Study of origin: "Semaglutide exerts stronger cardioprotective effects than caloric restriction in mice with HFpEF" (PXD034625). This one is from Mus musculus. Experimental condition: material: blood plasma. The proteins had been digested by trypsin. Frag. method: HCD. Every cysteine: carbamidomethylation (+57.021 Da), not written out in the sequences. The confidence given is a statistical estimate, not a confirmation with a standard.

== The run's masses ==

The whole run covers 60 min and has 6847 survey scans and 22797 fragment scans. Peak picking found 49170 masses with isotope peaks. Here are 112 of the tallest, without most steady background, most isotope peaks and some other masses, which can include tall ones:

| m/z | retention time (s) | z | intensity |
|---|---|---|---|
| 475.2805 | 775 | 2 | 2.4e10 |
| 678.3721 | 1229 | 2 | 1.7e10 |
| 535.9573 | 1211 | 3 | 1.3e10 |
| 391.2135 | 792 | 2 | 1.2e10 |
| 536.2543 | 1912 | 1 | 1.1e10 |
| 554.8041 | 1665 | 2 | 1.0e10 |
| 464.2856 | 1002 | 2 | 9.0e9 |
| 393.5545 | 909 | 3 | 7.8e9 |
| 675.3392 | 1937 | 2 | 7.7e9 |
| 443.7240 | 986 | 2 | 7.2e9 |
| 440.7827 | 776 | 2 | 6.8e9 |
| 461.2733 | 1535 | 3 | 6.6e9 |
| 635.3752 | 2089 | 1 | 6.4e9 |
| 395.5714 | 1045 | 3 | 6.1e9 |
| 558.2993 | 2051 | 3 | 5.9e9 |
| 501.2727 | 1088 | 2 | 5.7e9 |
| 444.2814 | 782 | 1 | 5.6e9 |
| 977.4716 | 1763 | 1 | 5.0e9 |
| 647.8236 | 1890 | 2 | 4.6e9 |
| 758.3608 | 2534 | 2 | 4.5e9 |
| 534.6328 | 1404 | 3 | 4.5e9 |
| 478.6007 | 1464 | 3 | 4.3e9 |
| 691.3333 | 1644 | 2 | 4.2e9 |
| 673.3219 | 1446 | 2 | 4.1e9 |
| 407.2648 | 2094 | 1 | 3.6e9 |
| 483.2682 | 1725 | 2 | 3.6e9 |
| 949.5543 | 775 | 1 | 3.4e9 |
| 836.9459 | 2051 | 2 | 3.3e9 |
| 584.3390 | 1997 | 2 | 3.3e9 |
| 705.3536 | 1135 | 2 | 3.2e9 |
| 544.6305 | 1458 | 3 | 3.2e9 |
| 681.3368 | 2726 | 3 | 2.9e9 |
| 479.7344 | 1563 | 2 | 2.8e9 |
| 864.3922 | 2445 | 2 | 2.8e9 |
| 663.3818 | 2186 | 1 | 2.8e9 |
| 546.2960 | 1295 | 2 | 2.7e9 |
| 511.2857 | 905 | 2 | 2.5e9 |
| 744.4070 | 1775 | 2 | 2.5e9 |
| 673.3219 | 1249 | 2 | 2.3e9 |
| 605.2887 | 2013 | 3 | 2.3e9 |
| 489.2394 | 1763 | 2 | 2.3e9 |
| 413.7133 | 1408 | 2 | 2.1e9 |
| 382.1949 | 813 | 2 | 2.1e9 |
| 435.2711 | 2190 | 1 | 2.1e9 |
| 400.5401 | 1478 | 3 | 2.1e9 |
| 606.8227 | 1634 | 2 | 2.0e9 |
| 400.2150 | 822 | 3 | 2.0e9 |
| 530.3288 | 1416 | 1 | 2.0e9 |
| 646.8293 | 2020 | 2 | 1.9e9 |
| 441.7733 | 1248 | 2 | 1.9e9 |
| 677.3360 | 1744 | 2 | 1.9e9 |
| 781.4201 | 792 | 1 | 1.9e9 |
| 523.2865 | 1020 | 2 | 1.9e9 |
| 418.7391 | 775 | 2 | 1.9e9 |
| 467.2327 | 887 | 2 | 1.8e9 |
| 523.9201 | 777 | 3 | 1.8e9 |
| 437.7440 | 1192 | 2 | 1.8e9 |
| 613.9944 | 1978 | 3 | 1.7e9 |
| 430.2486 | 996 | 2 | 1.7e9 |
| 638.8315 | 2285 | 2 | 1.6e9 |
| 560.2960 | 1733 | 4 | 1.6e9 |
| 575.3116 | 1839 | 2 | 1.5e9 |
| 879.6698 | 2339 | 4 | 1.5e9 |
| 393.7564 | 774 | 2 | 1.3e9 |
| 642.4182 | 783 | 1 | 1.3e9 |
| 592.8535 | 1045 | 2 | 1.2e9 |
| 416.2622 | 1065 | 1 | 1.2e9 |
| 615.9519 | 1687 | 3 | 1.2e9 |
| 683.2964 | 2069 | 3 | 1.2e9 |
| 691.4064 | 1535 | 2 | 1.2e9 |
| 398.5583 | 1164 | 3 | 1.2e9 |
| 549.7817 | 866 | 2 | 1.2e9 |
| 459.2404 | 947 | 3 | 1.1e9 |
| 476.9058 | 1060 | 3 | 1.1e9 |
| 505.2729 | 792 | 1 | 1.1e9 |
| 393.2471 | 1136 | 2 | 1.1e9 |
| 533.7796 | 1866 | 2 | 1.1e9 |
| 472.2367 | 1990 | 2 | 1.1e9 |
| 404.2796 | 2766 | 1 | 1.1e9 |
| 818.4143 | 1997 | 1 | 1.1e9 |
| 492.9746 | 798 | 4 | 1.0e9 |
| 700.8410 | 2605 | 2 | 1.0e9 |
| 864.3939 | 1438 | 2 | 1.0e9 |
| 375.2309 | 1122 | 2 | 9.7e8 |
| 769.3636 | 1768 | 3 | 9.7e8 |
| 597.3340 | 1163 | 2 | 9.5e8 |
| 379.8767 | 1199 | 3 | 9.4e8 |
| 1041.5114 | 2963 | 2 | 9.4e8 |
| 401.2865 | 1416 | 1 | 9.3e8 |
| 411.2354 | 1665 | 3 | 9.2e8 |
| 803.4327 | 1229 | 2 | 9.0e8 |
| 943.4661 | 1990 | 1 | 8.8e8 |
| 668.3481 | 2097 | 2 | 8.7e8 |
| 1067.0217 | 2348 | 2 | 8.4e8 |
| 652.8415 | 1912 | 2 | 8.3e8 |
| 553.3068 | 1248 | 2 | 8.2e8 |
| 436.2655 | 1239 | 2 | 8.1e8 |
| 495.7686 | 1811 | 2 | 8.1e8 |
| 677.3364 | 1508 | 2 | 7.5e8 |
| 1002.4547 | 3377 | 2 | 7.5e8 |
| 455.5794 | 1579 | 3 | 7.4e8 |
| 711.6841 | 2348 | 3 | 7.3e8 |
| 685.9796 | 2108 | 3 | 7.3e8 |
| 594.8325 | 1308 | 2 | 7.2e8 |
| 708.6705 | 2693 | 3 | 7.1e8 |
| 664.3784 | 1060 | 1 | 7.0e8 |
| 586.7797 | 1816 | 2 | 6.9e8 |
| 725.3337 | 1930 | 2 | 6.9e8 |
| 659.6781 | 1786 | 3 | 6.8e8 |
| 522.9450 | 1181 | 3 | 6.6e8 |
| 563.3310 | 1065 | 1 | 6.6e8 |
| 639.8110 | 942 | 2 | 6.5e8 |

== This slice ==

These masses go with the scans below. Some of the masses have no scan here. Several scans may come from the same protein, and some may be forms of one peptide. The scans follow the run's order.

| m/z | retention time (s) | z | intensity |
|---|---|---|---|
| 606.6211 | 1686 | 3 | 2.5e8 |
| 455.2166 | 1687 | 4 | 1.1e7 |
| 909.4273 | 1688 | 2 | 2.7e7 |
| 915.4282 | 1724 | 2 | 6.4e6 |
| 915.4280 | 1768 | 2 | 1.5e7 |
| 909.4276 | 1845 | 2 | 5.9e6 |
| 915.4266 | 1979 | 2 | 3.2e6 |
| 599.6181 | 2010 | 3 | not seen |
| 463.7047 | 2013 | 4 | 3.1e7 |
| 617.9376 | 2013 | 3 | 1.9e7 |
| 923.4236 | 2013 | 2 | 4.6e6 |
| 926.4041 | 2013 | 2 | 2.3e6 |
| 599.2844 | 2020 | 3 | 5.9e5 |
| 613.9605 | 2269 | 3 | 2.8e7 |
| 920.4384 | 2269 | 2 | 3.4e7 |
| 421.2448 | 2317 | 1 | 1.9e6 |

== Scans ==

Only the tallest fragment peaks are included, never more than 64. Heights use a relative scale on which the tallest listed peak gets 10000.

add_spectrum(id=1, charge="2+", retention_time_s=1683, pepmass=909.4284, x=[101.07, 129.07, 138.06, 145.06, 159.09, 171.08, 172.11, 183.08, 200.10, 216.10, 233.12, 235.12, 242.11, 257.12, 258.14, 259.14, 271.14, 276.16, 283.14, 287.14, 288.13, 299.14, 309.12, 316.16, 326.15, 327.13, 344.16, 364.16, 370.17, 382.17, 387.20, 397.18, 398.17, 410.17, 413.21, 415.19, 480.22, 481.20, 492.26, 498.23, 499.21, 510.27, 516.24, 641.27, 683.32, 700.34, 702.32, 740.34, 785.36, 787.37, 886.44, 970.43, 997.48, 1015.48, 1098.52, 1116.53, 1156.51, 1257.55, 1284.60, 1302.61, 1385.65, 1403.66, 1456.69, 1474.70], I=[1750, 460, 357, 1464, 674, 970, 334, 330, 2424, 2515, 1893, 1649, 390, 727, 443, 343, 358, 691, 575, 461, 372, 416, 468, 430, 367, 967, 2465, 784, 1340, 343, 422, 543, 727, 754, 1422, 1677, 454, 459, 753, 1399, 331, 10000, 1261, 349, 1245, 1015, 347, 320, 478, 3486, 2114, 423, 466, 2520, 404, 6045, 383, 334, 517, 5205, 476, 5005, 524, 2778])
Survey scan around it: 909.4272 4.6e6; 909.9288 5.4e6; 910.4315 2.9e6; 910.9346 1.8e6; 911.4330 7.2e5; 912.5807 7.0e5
Putative peptide: SGAQATWTEVSW(+3.99)PHEK (0.90)
Source protein: Hemopexin (Hpx, Q91X72)
Fragment matches:
y2: 276.16
y3: 413.21
y4: 510.27
y5: 700.34
y6: 787.37
y7: 886.44
y8: 1015.48
y9: 1116.53
y10: 1302.61
y11: 1403.66
y12: 1474.70
b2: 145.06
b3: 216.10
b4: 344.16
b5: 415.19
b6: 516.24
b7: 702.32
y2-H2O: 258.14
y4-H2O: 492.26
y5-NH3: 683.32
y8-H2O: 997.48
y9-H2O: 1098.52
y10-H2O: 1284.60
y11-H2O: 1385.65
y12-H2O: 1456.69
b4-H2O: 326.15
b4-NH3: 327.13
b5-H2O: 397.18
b5-NH3: 398.17
b6-H2O: 498.23
b6-NH3: 499.21
b8-H2O: 785.36
a4: 316.16
a5: 387.20
GA internal: 129.07
AQ-CO internal: 172.11
AQ internal: 200.10
PH internal: 235.12
GAQ internal: 257.12
AQA internal: 271.14
TW internal: 288.13
PHE internal: 364.16
immonium Q: 101.07
immonium W: 159.09

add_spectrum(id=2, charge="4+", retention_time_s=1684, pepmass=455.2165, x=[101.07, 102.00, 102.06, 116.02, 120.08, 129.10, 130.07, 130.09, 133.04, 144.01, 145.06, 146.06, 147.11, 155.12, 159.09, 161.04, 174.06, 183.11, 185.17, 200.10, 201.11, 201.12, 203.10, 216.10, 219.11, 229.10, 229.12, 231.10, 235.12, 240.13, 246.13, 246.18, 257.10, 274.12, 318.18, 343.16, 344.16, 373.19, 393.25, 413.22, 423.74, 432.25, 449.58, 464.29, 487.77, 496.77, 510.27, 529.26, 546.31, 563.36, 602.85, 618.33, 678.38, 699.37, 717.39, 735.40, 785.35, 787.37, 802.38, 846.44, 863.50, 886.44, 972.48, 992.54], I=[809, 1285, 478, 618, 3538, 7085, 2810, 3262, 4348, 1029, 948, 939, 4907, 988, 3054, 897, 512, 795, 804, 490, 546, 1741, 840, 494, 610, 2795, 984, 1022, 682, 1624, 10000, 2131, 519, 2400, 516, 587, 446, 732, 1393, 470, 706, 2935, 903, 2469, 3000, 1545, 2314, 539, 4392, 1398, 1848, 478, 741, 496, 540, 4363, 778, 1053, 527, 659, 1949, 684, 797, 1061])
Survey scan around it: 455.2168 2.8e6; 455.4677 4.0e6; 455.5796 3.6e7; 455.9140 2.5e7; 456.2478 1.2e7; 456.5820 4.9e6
Same neutral mass as scan 1, at another charge and at about the same time. Shared peaks include that scan's b2, b3, b4, y3, y4, y6 and y7.
Putative peptide: SGAQATWTEVSW(+3.99)PHEK (0.85)
Source protein: Hemopexin (Hpx, Q91X72)
Fragment matches:
y1: 147.11
y3: 413.22
y4: 510.27
y6: 787.37
y7: 886.44
b2: 145.06
b3: 216.10
b4: 344.16
y1-H2O: 129.10
y1-NH3: 130.09
b8-H2O: 785.35
immonium Q: 101.07
immonium E: 102.06
immonium W: 159.09

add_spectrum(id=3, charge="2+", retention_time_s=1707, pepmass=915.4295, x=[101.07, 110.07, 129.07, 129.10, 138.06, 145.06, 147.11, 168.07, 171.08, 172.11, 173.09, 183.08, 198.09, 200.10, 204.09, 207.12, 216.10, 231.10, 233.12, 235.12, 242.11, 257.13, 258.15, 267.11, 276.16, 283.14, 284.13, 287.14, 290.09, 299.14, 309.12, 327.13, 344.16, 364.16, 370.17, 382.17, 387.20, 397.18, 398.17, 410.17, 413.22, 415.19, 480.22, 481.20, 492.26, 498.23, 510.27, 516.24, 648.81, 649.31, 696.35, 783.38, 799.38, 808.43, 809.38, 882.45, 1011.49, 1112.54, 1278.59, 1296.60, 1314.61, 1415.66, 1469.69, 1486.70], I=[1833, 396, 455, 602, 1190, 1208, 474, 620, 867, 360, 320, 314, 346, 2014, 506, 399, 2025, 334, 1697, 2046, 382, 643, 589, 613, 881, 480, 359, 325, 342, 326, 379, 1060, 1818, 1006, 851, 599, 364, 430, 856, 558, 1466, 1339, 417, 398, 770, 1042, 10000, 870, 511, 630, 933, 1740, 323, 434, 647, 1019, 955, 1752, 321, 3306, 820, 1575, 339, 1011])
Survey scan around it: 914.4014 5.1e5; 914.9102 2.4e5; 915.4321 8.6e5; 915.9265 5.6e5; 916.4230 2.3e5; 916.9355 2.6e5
Compared with scan 1, this peptide measures about 12.00 Da heavier. Shared peaks include that scan's b2, b3, b4, b5, b6, y2, y3 and y4. Moved by the same mass: that scan's y10 to 1314.61, y11 to 1415.66, y12 to 1486.70.
Putative peptide: SGAQATW(+15.99)TEVSWPHEK (0.90)
Source protein: Hemopexin (Hpx, Q91X72)
Fragment matches:
y1: 147.11
y2: 276.16
y3: 413.22
y4: 510.27
y5: 696.35
y6: 783.38
y7: 882.45
y8: 1011.49
y9: 1112.54
y10: 1314.61
y11: 1415.66
y12: 1486.70
b2: 145.06
b3: 216.10
b4: 344.16
b5: 415.19
b6: 516.24
y1-H2O: 129.10
y2-H2O: 258.15
y4-H2O: 492.26
y10-H2O: 1296.60
y10-H2O++: 648.81
y13-NH3++: 799.38
b3-H2O: 198.09
b4-NH3: 327.13
b5-H2O: 397.18
b5-NH3: 398.17
b6-H2O: 498.23
a5: 387.20
GA internal: 129.07
AQ-CO internal: 172.11
AT internal: 173.09
AQ internal: 200.10
PH-CO internal: 207.12
TE internal: 231.10
PH internal: 235.12
GAQ internal: 257.13
HE internal: 267.11
PHE internal: 364.16
immonium Q: 101.07
immonium H: 110.07
y10-H2O++ M+1: 649.31

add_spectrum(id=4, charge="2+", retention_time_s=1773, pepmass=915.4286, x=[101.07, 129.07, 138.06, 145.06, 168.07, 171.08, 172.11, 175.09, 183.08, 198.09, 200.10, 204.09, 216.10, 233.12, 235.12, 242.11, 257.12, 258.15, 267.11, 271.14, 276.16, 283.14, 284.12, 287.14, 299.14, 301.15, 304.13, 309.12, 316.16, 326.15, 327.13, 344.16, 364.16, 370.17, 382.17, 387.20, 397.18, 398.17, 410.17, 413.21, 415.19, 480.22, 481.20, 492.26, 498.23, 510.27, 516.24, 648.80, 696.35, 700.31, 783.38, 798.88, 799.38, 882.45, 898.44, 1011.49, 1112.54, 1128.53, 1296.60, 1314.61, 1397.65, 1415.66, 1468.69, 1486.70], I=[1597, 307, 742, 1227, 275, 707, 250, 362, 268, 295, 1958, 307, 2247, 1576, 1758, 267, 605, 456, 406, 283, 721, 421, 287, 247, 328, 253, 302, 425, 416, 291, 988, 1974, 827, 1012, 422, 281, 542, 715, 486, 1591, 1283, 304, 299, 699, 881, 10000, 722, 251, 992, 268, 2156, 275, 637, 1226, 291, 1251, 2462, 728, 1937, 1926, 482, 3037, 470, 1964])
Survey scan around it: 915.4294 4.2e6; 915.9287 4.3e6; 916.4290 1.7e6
Same precursor as scan 3. Recurring here: scan 3's y5, y6, y7, y8, y9, y10, y11 and y12.
Putative peptide: SGAQATW(+15.99)TEVSWPHEK (0.75)
Source protein: Hemopexin (Hpx, Q91X72), if the peptide is right
Fragment matches:
y2: 276.16
y3: 413.21
y4: 510.27
y5: 696.35
y6: 783.38
y7: 882.45
y8: 1011.49
y9: 1112.54
y10: 1314.61
y11: 1415.66
y12: 1486.70
b2: 145.06
b3: 216.10
b4: 344.16
b5: 415.19
b6: 516.24
y2-H2O: 258.15
y4-H2O: 492.26
y10-H2O: 1296.60
y10-H2O++: 648.80
y11-H2O: 1397.65
y12-H2O: 1468.69
y13-H2O++: 798.88
y13-NH3++: 799.38
b3-H2O: 198.09
b4-H2O: 326.15
b4-NH3: 327.13
b5-H2O: 397.18
b5-NH3: 398.17
b6-H2O: 498.23
b7-H2O: 700.31
a4: 316.16
a5: 387.20
GA internal: 129.07
AQ-CO internal: 172.11
AQ internal: 200.10
PH internal: 235.12
GAQ internal: 257.12
HE internal: 267.11
AQA internal: 271.14
QAT-H2O internal: 283.14
QAT internal: 301.15
TW(+15.99) internal: 304.13
PHE internal: 364.16
immonium Q: 101.07

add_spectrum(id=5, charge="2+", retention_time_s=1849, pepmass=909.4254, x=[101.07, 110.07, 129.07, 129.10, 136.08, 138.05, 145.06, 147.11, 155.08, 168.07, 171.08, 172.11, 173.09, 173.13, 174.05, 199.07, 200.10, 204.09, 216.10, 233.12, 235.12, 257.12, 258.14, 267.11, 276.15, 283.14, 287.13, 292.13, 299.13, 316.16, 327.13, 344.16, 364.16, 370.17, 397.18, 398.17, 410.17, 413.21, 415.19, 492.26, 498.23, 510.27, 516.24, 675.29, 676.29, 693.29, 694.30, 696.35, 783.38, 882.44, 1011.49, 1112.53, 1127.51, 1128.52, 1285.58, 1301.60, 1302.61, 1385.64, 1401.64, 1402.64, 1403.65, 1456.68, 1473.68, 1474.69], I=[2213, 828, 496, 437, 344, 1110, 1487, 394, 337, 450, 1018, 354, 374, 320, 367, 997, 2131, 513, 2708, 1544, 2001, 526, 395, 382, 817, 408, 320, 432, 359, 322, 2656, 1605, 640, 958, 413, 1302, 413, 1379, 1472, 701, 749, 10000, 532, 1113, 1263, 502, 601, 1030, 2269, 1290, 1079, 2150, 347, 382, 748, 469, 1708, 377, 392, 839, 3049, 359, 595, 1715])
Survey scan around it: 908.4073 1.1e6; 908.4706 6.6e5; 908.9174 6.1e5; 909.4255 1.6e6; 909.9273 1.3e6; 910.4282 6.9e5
Same neutral mass as scan 2, at another charge, but 3 min later. A modification may sit on another residue here, which would move the fragments between the two sites. The peaks in common include scan 2's b2, b3, b4, y1, y3 and y4.
Putative peptide: SGAQATW(+3.99)TEVSWPHEK (0.90)
Source protein: Hemopexin (Hpx, Q91X72)
Fragment matches:
y1: 147.11
y2: 276.15
y3: 413.21
y4: 510.27
y5: 696.35
y6: 783.38
y7: 882.44
y8: 1011.49
y9: 1112.53
y10: 1302.61
y11: 1403.65
y12: 1474.69
b2: 145.06
b3: 216.10
b4: 344.16
b5: 415.19
b6: 516.24
y1-H2O: 129.10
y2-H2O: 258.14
y4-H2O: 492.26
y10-NH3: 1285.58
y11-H2O: 1385.64
y12-H2O: 1456.68
b4-NH3: 327.13
b5-H2O: 397.18
b5-NH3: 398.17
b6-H2O: 498.23
a4: 316.16
GA internal: 129.07
AT-H2O internal: 155.08
AQ-CO internal: 172.11
AT internal: 173.09
AQ internal: 200.10
PH internal: 235.12
GAQ internal: 257.12
HE internal: 267.11
TW(+3.99) internal: 292.13
PHE internal: 364.16
immonium Q: 101.07
immonium H: 110.07

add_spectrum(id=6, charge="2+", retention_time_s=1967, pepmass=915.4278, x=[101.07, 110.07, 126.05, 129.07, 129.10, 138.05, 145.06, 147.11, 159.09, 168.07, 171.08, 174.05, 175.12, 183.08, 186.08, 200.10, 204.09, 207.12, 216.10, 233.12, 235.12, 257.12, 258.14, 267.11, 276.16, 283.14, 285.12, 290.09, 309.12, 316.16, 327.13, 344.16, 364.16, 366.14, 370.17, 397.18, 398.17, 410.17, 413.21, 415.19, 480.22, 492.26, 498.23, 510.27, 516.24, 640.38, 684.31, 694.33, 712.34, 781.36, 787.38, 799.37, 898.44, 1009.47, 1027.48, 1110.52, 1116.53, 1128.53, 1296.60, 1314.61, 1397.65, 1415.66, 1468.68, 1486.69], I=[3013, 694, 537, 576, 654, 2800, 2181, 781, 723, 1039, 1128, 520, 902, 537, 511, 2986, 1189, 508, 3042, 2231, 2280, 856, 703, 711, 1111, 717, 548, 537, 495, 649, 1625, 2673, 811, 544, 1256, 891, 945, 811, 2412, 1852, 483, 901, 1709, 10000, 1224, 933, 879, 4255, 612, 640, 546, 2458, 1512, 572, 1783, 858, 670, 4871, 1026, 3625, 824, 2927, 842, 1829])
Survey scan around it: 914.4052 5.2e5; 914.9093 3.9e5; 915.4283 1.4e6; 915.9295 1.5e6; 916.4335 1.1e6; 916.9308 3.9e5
The same precursor as scan 3, but 4 min later. A modification may sit on another residue here, which would move the fragments between the two sites. Shared peaks include scan 3's b6, y1, y2, y3, y4, y10, y11 and y12.
Putative peptide: SGAQATWTEVSW(+15.99)PHEK (0.90)
Source protein: Hemopexin (Hpx, Q91X72)
Fragment matches:
y1: 147.11
y2: 276.16
y3: 413.21
y4: 510.27
y5: 712.34
y6: 799.37
y7: 898.44
y8: 1027.48
y9: 1128.53
y10: 1314.61
y11: 1415.66
y12: 1486.69
b2: 145.06
b3: 216.10
b4: 344.16
b5: 415.19
b6: 516.24
y1-H2O: 129.10
y2-H2O: 258.14
y4-H2O: 492.26
y5-H2O: 694.33
y6-H2O: 781.36
y8-H2O: 1009.47
y9-H2O: 1110.52
y10-H2O: 1296.60
y11-H2O: 1397.65
y12-H2O: 1468.68
b4-NH3: 327.13
b5-H2O: 397.18
b5-NH3: 398.17
b6-H2O: 498.23
b7-H2O: 684.31
a4: 316.16
GA internal: 129.07
AQ internal: 200.10
PH-CO internal: 207.12
PH internal: 235.12
GAQ internal: 257.12
HE internal: 267.11
PHE internal: 364.16
immonium Q: 101.07
immonium H: 110.07
immonium W: 159.09

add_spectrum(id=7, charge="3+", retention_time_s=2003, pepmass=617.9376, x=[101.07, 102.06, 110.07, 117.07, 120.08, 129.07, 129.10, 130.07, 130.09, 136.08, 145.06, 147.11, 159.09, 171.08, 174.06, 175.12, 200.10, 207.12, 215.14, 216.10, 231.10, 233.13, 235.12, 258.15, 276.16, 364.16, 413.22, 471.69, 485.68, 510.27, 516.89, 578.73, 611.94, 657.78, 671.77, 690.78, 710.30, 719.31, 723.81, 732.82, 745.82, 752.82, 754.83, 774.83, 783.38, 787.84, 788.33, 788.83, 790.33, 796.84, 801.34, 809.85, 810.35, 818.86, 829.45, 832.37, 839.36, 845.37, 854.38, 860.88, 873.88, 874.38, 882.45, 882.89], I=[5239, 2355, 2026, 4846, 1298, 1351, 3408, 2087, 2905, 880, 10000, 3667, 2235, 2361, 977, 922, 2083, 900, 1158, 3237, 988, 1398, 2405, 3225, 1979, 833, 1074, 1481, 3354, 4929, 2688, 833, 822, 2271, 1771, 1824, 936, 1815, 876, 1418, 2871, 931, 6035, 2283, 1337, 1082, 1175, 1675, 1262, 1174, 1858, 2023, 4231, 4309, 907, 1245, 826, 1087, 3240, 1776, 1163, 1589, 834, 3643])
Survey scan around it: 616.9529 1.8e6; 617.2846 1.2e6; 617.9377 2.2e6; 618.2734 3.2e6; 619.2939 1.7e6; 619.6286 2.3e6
Relative to scan 3, the neutral mass is about 21.95 Da heavier. Recurring here: that scan's b2, b3, y1, y2, y3, y4, y6 and y7.
Putative peptide: SGAQATWTEVSWPHEK with a calcium ion in place of two protons (+37.947 Da) (unlocalised) (0.90)
Source protein: Hemopexin (Hpx, Q91X72)
Fragment matches:
y1: 147.11
y2: 276.16
y3: 413.22
y4: 510.27
y6: 783.38
y7: 882.45
y11++: 719.31
y12++: 754.83
y13++: 818.86
y14++: 854.38
y15++: 882.89
b2: 145.06
b3: 216.10
b14++: 788.83
y1-H2O: 129.10
y1-NH3: 130.09
y2-H2O: 258.15
y11-H2O++: 710.30
y12-H2O++: 745.82
y13-H2O++: 809.85
y13-NH3++: 810.35
y14-H2O++: 845.37
y15-H2O++: 873.88
y15-NH3++: 874.38
a2: 117.07
precursor-H2O+++: 611.94
GA internal: 129.07
AQ internal: 200.10
PH-CO internal: 207.12
PH internal: 235.12
PHE internal: 364.16
immonium Q: 101.07
immonium E: 102.06
immonium H: 110.07
immonium W: 159.09

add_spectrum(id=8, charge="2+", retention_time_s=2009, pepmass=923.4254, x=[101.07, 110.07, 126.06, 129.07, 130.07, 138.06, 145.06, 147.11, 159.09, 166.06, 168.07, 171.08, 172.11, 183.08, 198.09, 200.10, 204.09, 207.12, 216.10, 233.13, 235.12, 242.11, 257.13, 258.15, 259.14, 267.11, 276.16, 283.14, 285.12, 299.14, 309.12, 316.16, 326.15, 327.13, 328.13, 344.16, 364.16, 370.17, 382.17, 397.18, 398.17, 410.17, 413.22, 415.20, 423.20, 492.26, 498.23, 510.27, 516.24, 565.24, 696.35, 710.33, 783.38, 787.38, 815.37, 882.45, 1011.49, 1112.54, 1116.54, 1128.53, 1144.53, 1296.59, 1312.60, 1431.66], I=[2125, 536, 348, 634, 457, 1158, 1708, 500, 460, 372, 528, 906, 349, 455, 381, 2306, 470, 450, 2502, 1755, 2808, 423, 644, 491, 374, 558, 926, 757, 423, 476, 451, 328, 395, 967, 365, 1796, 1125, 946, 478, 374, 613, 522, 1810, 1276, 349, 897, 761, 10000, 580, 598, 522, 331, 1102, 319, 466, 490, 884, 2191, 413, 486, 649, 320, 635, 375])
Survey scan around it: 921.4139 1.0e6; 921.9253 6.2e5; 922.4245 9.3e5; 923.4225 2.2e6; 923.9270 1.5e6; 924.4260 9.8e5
Against scan 7, the neutral mass is about 5.95 Da lighter. The peaks in common include that scan's b2, b3, y1, y2, y3, y4, y6 and y7.
Putative peptide: SGAQATW(+31.99)TEVSWPHEK (0.90)
Source protein: Hemopexin (Hpx, Q91X72)
Fragment matches:
y1: 147.11
y2: 276.16
y3: 413.22
y4: 510.27
y5: 696.35
y6: 783.38
y7: 882.45
y8: 1011.49
y9: 1112.54
y11: 1431.66
b2: 145.06
b3: 216.10
b4: 344.16
b5: 415.20
b6: 516.24
y2-H2O: 258.15
y4-H2O: 492.26
y10-H2O: 1312.60
b3-H2O: 198.09
b4-H2O: 326.15
b4-NH3: 327.13
b5-H2O: 397.18
b5-NH3: 398.17
b6-H2O: 498.23
a4: 316.16
GA internal: 129.07
AQ-CO internal: 172.11
AQ internal: 200.10
PH-CO internal: 207.12
PH internal: 235.12
GAQ internal: 257.13
HE internal: 267.11
PHE internal: 364.16
immonium Q: 101.07
immonium H: 110.07
immonium W: 159.09

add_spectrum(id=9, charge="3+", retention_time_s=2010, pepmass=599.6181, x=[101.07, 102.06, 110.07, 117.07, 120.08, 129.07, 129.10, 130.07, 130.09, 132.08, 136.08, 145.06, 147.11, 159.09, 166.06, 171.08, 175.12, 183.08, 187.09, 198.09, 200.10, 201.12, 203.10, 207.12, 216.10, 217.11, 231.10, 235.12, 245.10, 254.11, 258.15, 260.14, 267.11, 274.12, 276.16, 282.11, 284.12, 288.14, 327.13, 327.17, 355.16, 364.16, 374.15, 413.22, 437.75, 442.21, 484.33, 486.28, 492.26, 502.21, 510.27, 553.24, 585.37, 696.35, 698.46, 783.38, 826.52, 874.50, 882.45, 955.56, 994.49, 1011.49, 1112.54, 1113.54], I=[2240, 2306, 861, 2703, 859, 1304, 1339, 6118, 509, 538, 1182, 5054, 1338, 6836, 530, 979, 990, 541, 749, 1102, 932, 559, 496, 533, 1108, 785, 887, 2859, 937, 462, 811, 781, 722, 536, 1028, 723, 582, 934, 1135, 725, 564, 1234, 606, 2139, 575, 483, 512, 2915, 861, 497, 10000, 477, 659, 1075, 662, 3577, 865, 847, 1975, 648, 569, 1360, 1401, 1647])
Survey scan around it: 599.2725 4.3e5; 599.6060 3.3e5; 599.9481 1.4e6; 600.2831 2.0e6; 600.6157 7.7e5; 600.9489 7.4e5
Putative peptide: SGAQ(-17.03)ATWTEVSWPHEK (0.40)
Source protein: Hemopexin (Hpx, Q91X72), if the peptide is right
Fragment matches:
y1: 147.11
y2: 276.16
y3: 413.22
y4: 510.27
y5: 696.35
y6: 783.38
y7: 882.45
y8: 1011.49
y9: 1112.54
b2: 145.06
b3: 216.10
b4: 327.13
y1-H2O: 129.10
y1-NH3: 130.09
y2-H2O: 258.15
y4-H2O: 492.26
b3-H2O: 198.09
a2: 117.07
GA-CO internal: 101.07
GA internal: 129.07
AQ(-17.03) internal: 183.08
TE-CO internal: 203.10
PH-CO internal: 207.12
TE internal: 231.10
PH internal: 235.12
AQ(-17.03)A internal: 254.11
TW-CO internal: 260.14
HE internal: 267.11
SW internal: 274.12
Q(-17.03)AT internal: 284.12
TW internal: 288.14
AQ(-17.03)AT internal: 355.16
PHE internal: 364.16
immonium E: 102.06
immonium H: 110.07
immonium W: 159.09
y9 M+1: 1113.54

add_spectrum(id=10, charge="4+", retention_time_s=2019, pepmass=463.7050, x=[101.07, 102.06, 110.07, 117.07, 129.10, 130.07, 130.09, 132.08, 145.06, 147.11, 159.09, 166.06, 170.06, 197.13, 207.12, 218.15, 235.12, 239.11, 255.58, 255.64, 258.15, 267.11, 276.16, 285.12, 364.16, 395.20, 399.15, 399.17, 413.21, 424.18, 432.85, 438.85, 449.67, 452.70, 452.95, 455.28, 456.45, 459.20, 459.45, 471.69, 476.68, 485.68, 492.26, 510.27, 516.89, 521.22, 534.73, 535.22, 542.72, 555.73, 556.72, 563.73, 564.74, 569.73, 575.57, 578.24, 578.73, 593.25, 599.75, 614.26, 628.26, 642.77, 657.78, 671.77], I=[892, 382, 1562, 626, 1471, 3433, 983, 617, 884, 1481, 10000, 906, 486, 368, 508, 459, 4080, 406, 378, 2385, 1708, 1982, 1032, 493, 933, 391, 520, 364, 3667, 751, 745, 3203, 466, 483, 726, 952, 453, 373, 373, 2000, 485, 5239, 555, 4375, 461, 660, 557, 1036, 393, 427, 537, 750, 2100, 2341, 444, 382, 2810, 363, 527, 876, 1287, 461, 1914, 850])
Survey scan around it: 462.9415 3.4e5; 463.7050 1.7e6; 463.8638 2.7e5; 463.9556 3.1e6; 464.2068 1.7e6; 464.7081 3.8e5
Putative peptide: SGAQATWTEVSWPHEK with a calcium ion in place of two protons (+37.947 Da); the site is not settled (0.40)
Source protein: Hemopexin (Hpx, Q91X72), if the peptide is right
Fragment matches:
y1: 147.11
y2: 276.16
y3: 413.21
y4: 510.27
y4++: 255.64
b2: 145.06
y1-H2O: 129.10
y1-NH3: 130.09
y2-H2O: 258.15
y3-H2O: 395.20
y4-H2O: 492.26
a2: 117.07
precursor-H2O++++: 459.20
precursor-NH3++++: 459.45
PHE internal: 364.16
immonium Q: 101.07
immonium E: 102.06
immonium H: 110.07
immonium W: 159.09

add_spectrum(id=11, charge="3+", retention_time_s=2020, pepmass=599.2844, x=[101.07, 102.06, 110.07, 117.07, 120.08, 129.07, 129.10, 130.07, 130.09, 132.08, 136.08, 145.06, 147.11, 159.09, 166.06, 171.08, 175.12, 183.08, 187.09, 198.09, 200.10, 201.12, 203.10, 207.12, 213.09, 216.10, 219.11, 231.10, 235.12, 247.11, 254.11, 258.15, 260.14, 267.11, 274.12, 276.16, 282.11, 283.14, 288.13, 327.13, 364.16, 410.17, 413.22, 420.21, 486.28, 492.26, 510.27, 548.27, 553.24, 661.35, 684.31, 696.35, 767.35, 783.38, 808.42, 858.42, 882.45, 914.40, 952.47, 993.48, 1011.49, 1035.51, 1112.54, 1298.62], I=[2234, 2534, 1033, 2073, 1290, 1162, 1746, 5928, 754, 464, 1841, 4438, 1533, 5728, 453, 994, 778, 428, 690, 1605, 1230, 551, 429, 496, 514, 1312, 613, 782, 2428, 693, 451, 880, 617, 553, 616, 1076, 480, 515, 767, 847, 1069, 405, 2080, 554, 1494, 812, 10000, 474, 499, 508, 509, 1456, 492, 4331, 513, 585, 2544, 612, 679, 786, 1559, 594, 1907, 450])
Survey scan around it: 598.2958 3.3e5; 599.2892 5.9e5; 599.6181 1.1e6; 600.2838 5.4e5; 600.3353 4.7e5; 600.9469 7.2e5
Relative to scan 5, the neutral mass is about 22.00 Da lighter. Shared peaks include that scan's y2, y3, y4, y5, y6, y7, y8 and y9.
Putative peptide: SGAQAT(-18.01)WTEVSWPHEK (0.85)
Source protein: Hemopexin (Hpx, Q91X72)
Fragment matches:
y1: 147.11
y2: 276.16
y3: 413.22
y4: 510.27
y5: 696.35
y6: 783.38
y7: 882.45
y8: 1011.49
y9: 1112.54
y10: 1298.62
b2: 145.06
b3: 216.10
b7: 684.31
b9: 914.40
y1-H2O: 129.10
y1-NH3: 130.09
y2-H2O: 258.15
y4-H2O: 492.26
y8-H2O: 993.48
b3-H2O: 198.09
b4-NH3: 327.13
b8-H2O: 767.35
a2: 117.07
GA internal: 129.07
AQ internal: 200.10
TE-CO internal: 203.10
PH-CO internal: 207.12
TE-H2O internal: 213.09
TE internal: 231.10
PH internal: 235.12
WT-CO internal: 260.14
HE internal: 267.11
SW internal: 274.12
QAT(-18.01) internal: 283.14
WT internal: 288.13
PHE internal: 364.16
immonium Q: 101.07
immonium E: 102.06
immonium H: 110.07
immonium W: 159.09

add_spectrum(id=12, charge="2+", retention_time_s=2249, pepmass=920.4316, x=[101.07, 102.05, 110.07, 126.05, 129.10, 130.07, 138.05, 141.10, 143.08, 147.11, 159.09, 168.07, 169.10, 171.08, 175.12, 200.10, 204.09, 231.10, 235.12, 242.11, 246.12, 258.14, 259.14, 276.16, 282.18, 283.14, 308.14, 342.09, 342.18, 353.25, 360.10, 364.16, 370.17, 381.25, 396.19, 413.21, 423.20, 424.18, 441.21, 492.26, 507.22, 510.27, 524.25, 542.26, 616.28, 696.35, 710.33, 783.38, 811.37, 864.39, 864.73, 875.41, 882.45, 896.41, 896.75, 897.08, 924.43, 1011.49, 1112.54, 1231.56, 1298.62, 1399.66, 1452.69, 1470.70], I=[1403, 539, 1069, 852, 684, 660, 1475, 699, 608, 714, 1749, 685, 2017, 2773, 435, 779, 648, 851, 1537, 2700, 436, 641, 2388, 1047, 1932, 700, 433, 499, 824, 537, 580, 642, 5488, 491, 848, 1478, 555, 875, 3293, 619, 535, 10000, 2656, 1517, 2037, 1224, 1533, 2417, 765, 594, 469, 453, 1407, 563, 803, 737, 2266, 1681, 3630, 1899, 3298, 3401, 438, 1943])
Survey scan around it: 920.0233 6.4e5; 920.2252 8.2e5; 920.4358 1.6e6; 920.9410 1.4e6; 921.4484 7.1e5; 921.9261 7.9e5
Compared with scan 8, the neutral mass is about 5.99 Da lighter. The peaks in common include scan 8's y2, y3, y4, y5, y6, y7, y8 and y9.
Putative peptide: (+26.02)-SGAQATWTEVSWPHEK (0.85)
Source protein: Hemopexin (Hpx, Q91X72)
Fragment matches:
y1: 147.11
y2: 276.16
y3: 413.21
y4: 510.27
y5: 696.35
y6: 783.38
y7: 882.45
y8: 1011.49
y9: 1112.54
y10: 1298.62
y11: 1399.66
y12: 1470.70
b2: 171.08
b3: 242.11
b4: 370.17
b5: 441.21
b6: 542.26
y1-H2O: 129.10
y2-H2O: 258.14
y3-NH3: 396.19
y4-H2O: 492.26
y12-H2O: 1452.69
b5-H2O: 423.20
b5-NH3: 424.18
b6-H2O: 524.25
b7-H2O: 710.33
b8-H2O: 811.37
a2: 143.08
a4: 342.18
AQ internal: 200.10
TE internal: 231.10
PH internal: 235.12
PHE internal: 364.16
immonium Q: 101.07
immonium E: 102.05
immonium H: 110.07
immonium W: 159.09

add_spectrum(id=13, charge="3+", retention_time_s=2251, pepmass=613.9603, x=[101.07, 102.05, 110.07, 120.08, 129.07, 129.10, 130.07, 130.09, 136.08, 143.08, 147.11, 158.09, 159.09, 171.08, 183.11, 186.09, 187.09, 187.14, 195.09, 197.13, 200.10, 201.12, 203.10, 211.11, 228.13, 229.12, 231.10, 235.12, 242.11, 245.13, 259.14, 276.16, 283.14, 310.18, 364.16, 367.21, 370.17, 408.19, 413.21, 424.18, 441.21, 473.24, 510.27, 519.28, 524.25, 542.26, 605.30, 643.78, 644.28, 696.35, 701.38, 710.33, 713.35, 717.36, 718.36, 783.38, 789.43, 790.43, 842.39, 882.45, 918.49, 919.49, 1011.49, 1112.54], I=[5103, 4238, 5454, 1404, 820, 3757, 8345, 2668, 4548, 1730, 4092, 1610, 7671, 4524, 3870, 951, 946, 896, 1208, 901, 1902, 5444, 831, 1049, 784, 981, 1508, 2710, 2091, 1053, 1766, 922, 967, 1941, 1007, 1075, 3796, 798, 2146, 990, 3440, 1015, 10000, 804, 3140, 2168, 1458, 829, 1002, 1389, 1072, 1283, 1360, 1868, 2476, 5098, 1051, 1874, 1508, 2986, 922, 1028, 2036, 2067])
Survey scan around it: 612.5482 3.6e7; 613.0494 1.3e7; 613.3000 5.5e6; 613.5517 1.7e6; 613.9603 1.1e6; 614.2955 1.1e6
The same neutral mass as scan 12, in a different charge state and at about the same time. The peaks in common include that scan's y2, y3, y4, y5, y6, y7, y8 and y9.
Putative peptide: (+26.02)-SGAQATWTEVSWPHEK (0.90)
Source protein: Hemopexin (Hpx, Q91X72)
Fragment matches:
y1: 147.11
y2: 276.16
y3: 413.21
y4: 510.27
y5: 696.35
y6: 783.38
y7: 882.45
y8: 1011.49
y9: 1112.54
b2: 171.08
b3: 242.11
b4: 370.17
b5: 441.21
b6: 542.26
y1-H2O: 129.10
y1-NH3: 130.09
b5-NH3: 424.18
b6-H2O: 524.25
b7-H2O: 710.33
a2: 143.08
GA internal: 129.07
AQ internal: 200.10
EV-CO internal: 201.12
TE-CO internal: 203.10
EV-H2O internal: 211.11
EV internal: 229.12
TE internal: 231.10
PH internal: 235.12
PHE internal: 364.16
immonium Q: 101.07
immonium E: 102.05
immonium H: 110.07
immonium W: 159.09

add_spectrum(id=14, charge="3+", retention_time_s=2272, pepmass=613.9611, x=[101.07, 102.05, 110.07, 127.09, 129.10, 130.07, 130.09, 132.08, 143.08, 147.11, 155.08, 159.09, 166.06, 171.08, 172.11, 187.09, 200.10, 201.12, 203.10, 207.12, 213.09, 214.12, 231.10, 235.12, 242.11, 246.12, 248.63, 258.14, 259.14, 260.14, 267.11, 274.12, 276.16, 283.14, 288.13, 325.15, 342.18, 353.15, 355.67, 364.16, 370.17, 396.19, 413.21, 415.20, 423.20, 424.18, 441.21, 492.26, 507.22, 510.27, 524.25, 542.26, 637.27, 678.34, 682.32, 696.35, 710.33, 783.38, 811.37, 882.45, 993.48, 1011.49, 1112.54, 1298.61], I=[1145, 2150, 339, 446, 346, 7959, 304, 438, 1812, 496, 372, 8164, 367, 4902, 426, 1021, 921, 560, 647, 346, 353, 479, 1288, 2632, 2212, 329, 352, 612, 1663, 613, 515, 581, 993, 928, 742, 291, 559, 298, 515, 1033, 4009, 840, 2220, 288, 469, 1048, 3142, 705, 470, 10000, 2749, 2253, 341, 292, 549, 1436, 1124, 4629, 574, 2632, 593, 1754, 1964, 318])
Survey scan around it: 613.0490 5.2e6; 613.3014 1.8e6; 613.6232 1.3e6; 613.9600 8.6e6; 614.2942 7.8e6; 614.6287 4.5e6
The same precursor as scan 13 and at about the same time. The peaks in common include that scan's y2, y3, y4, y5, y6, y7, y8 and y9.
Putative peptide: (+26.02)-SGAQATWTEVSWPHEK (0.90)
Source protein: Hemopexin (Hpx, Q91X72)
Fragment matches:
y1: 147.11
y2: 276.16
y3: 413.21
y4: 510.27
y5: 696.35
y6: 783.38
y7: 882.45
y8: 1011.49
y9: 1112.54
y10: 1298.61
b2: 171.08
b3: 242.11
b4: 370.17
b5: 441.21
b6: 542.26
y1-H2O: 129.10
y1-NH3: 130.09
y2-H2O: 258.14
y3-NH3: 396.19
y4-H2O: 492.26
y5-H2O: 678.34
y8-H2O: 993.48
b4-NH3: 353.15
b5-H2O: 423.20
b5-NH3: 424.18
b6-H2O: 524.25
b7-H2O: 710.33
b8-H2O: 811.37
a2: 143.08
a3: 214.12
a4: 342.18
AQ-CO internal: 172.11
AQ internal: 200.10
TE-CO internal: 203.10
PH-CO internal: 207.12
TE-H2O internal: 213.09
TE internal: 231.10
PH internal: 235.12
SW-CO internal: 246.12
TW-CO internal: 260.14
HE internal: 267.11
SW internal: 274.12
TW internal: 288.13
PHE internal: 364.16
immonium Q: 101.07
immonium E: 102.05
immonium H: 110.07
immonium W: 159.09

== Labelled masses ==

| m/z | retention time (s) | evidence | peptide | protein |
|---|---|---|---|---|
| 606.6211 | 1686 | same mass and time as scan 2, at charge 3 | SGAQATWTEVSW(+3.99)PHEK | Hpx |
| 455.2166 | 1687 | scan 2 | SGAQATWTEVSW(+3.99)PHEK | Hpx |
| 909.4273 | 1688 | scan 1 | SGAQATWTEVSW(+3.99)PHEK | Hpx |
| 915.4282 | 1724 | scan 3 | SGAQATW(+15.99)TEVSWPHEK | Hpx |
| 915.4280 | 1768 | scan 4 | SGAQATW(+15.99)TEVSWPHEK (uncertain) | Hpx, if the peptide is right |
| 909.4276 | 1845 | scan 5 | SGAQATW(+3.99)TEVSWPHEK | Hpx |
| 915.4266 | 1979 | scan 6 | SGAQATWTEVSW(+15.99)PHEK | Hpx |
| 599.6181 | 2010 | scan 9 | SGAQ(-17.03)ATWTEVSWPHEK (only a guess) | Hpx, if the peptide is right |
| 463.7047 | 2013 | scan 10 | SGAQATWTEVSWPHEK with a calcium ion in place of two protons (+37.947 Da) (unlocalised) (only a guess) | Hpx, if the peptide is right |
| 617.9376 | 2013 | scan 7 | SGAQATWTEVSWPHEK and a calcium ion in place of two protons (+37.947 Da), position not fixed by the fragments | Hpx |
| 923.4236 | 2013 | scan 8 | SGAQATW(+31.99)TEVSWPHEK | Hpx |
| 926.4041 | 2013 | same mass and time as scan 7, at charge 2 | SGAQATWTEVSWPHEK with a calcium ion in place of two protons (+37.947 Da); the site is not settled | Hpx |
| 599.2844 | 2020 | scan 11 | SGAQAT(-18.01)WTEVSWPHEK | Hpx |
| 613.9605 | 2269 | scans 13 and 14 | (+26.02)-SGAQATWTEVSWPHEK | Hpx |
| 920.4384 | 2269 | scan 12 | (+26.02)-SGAQATWTEVSWPHEK | Hpx |
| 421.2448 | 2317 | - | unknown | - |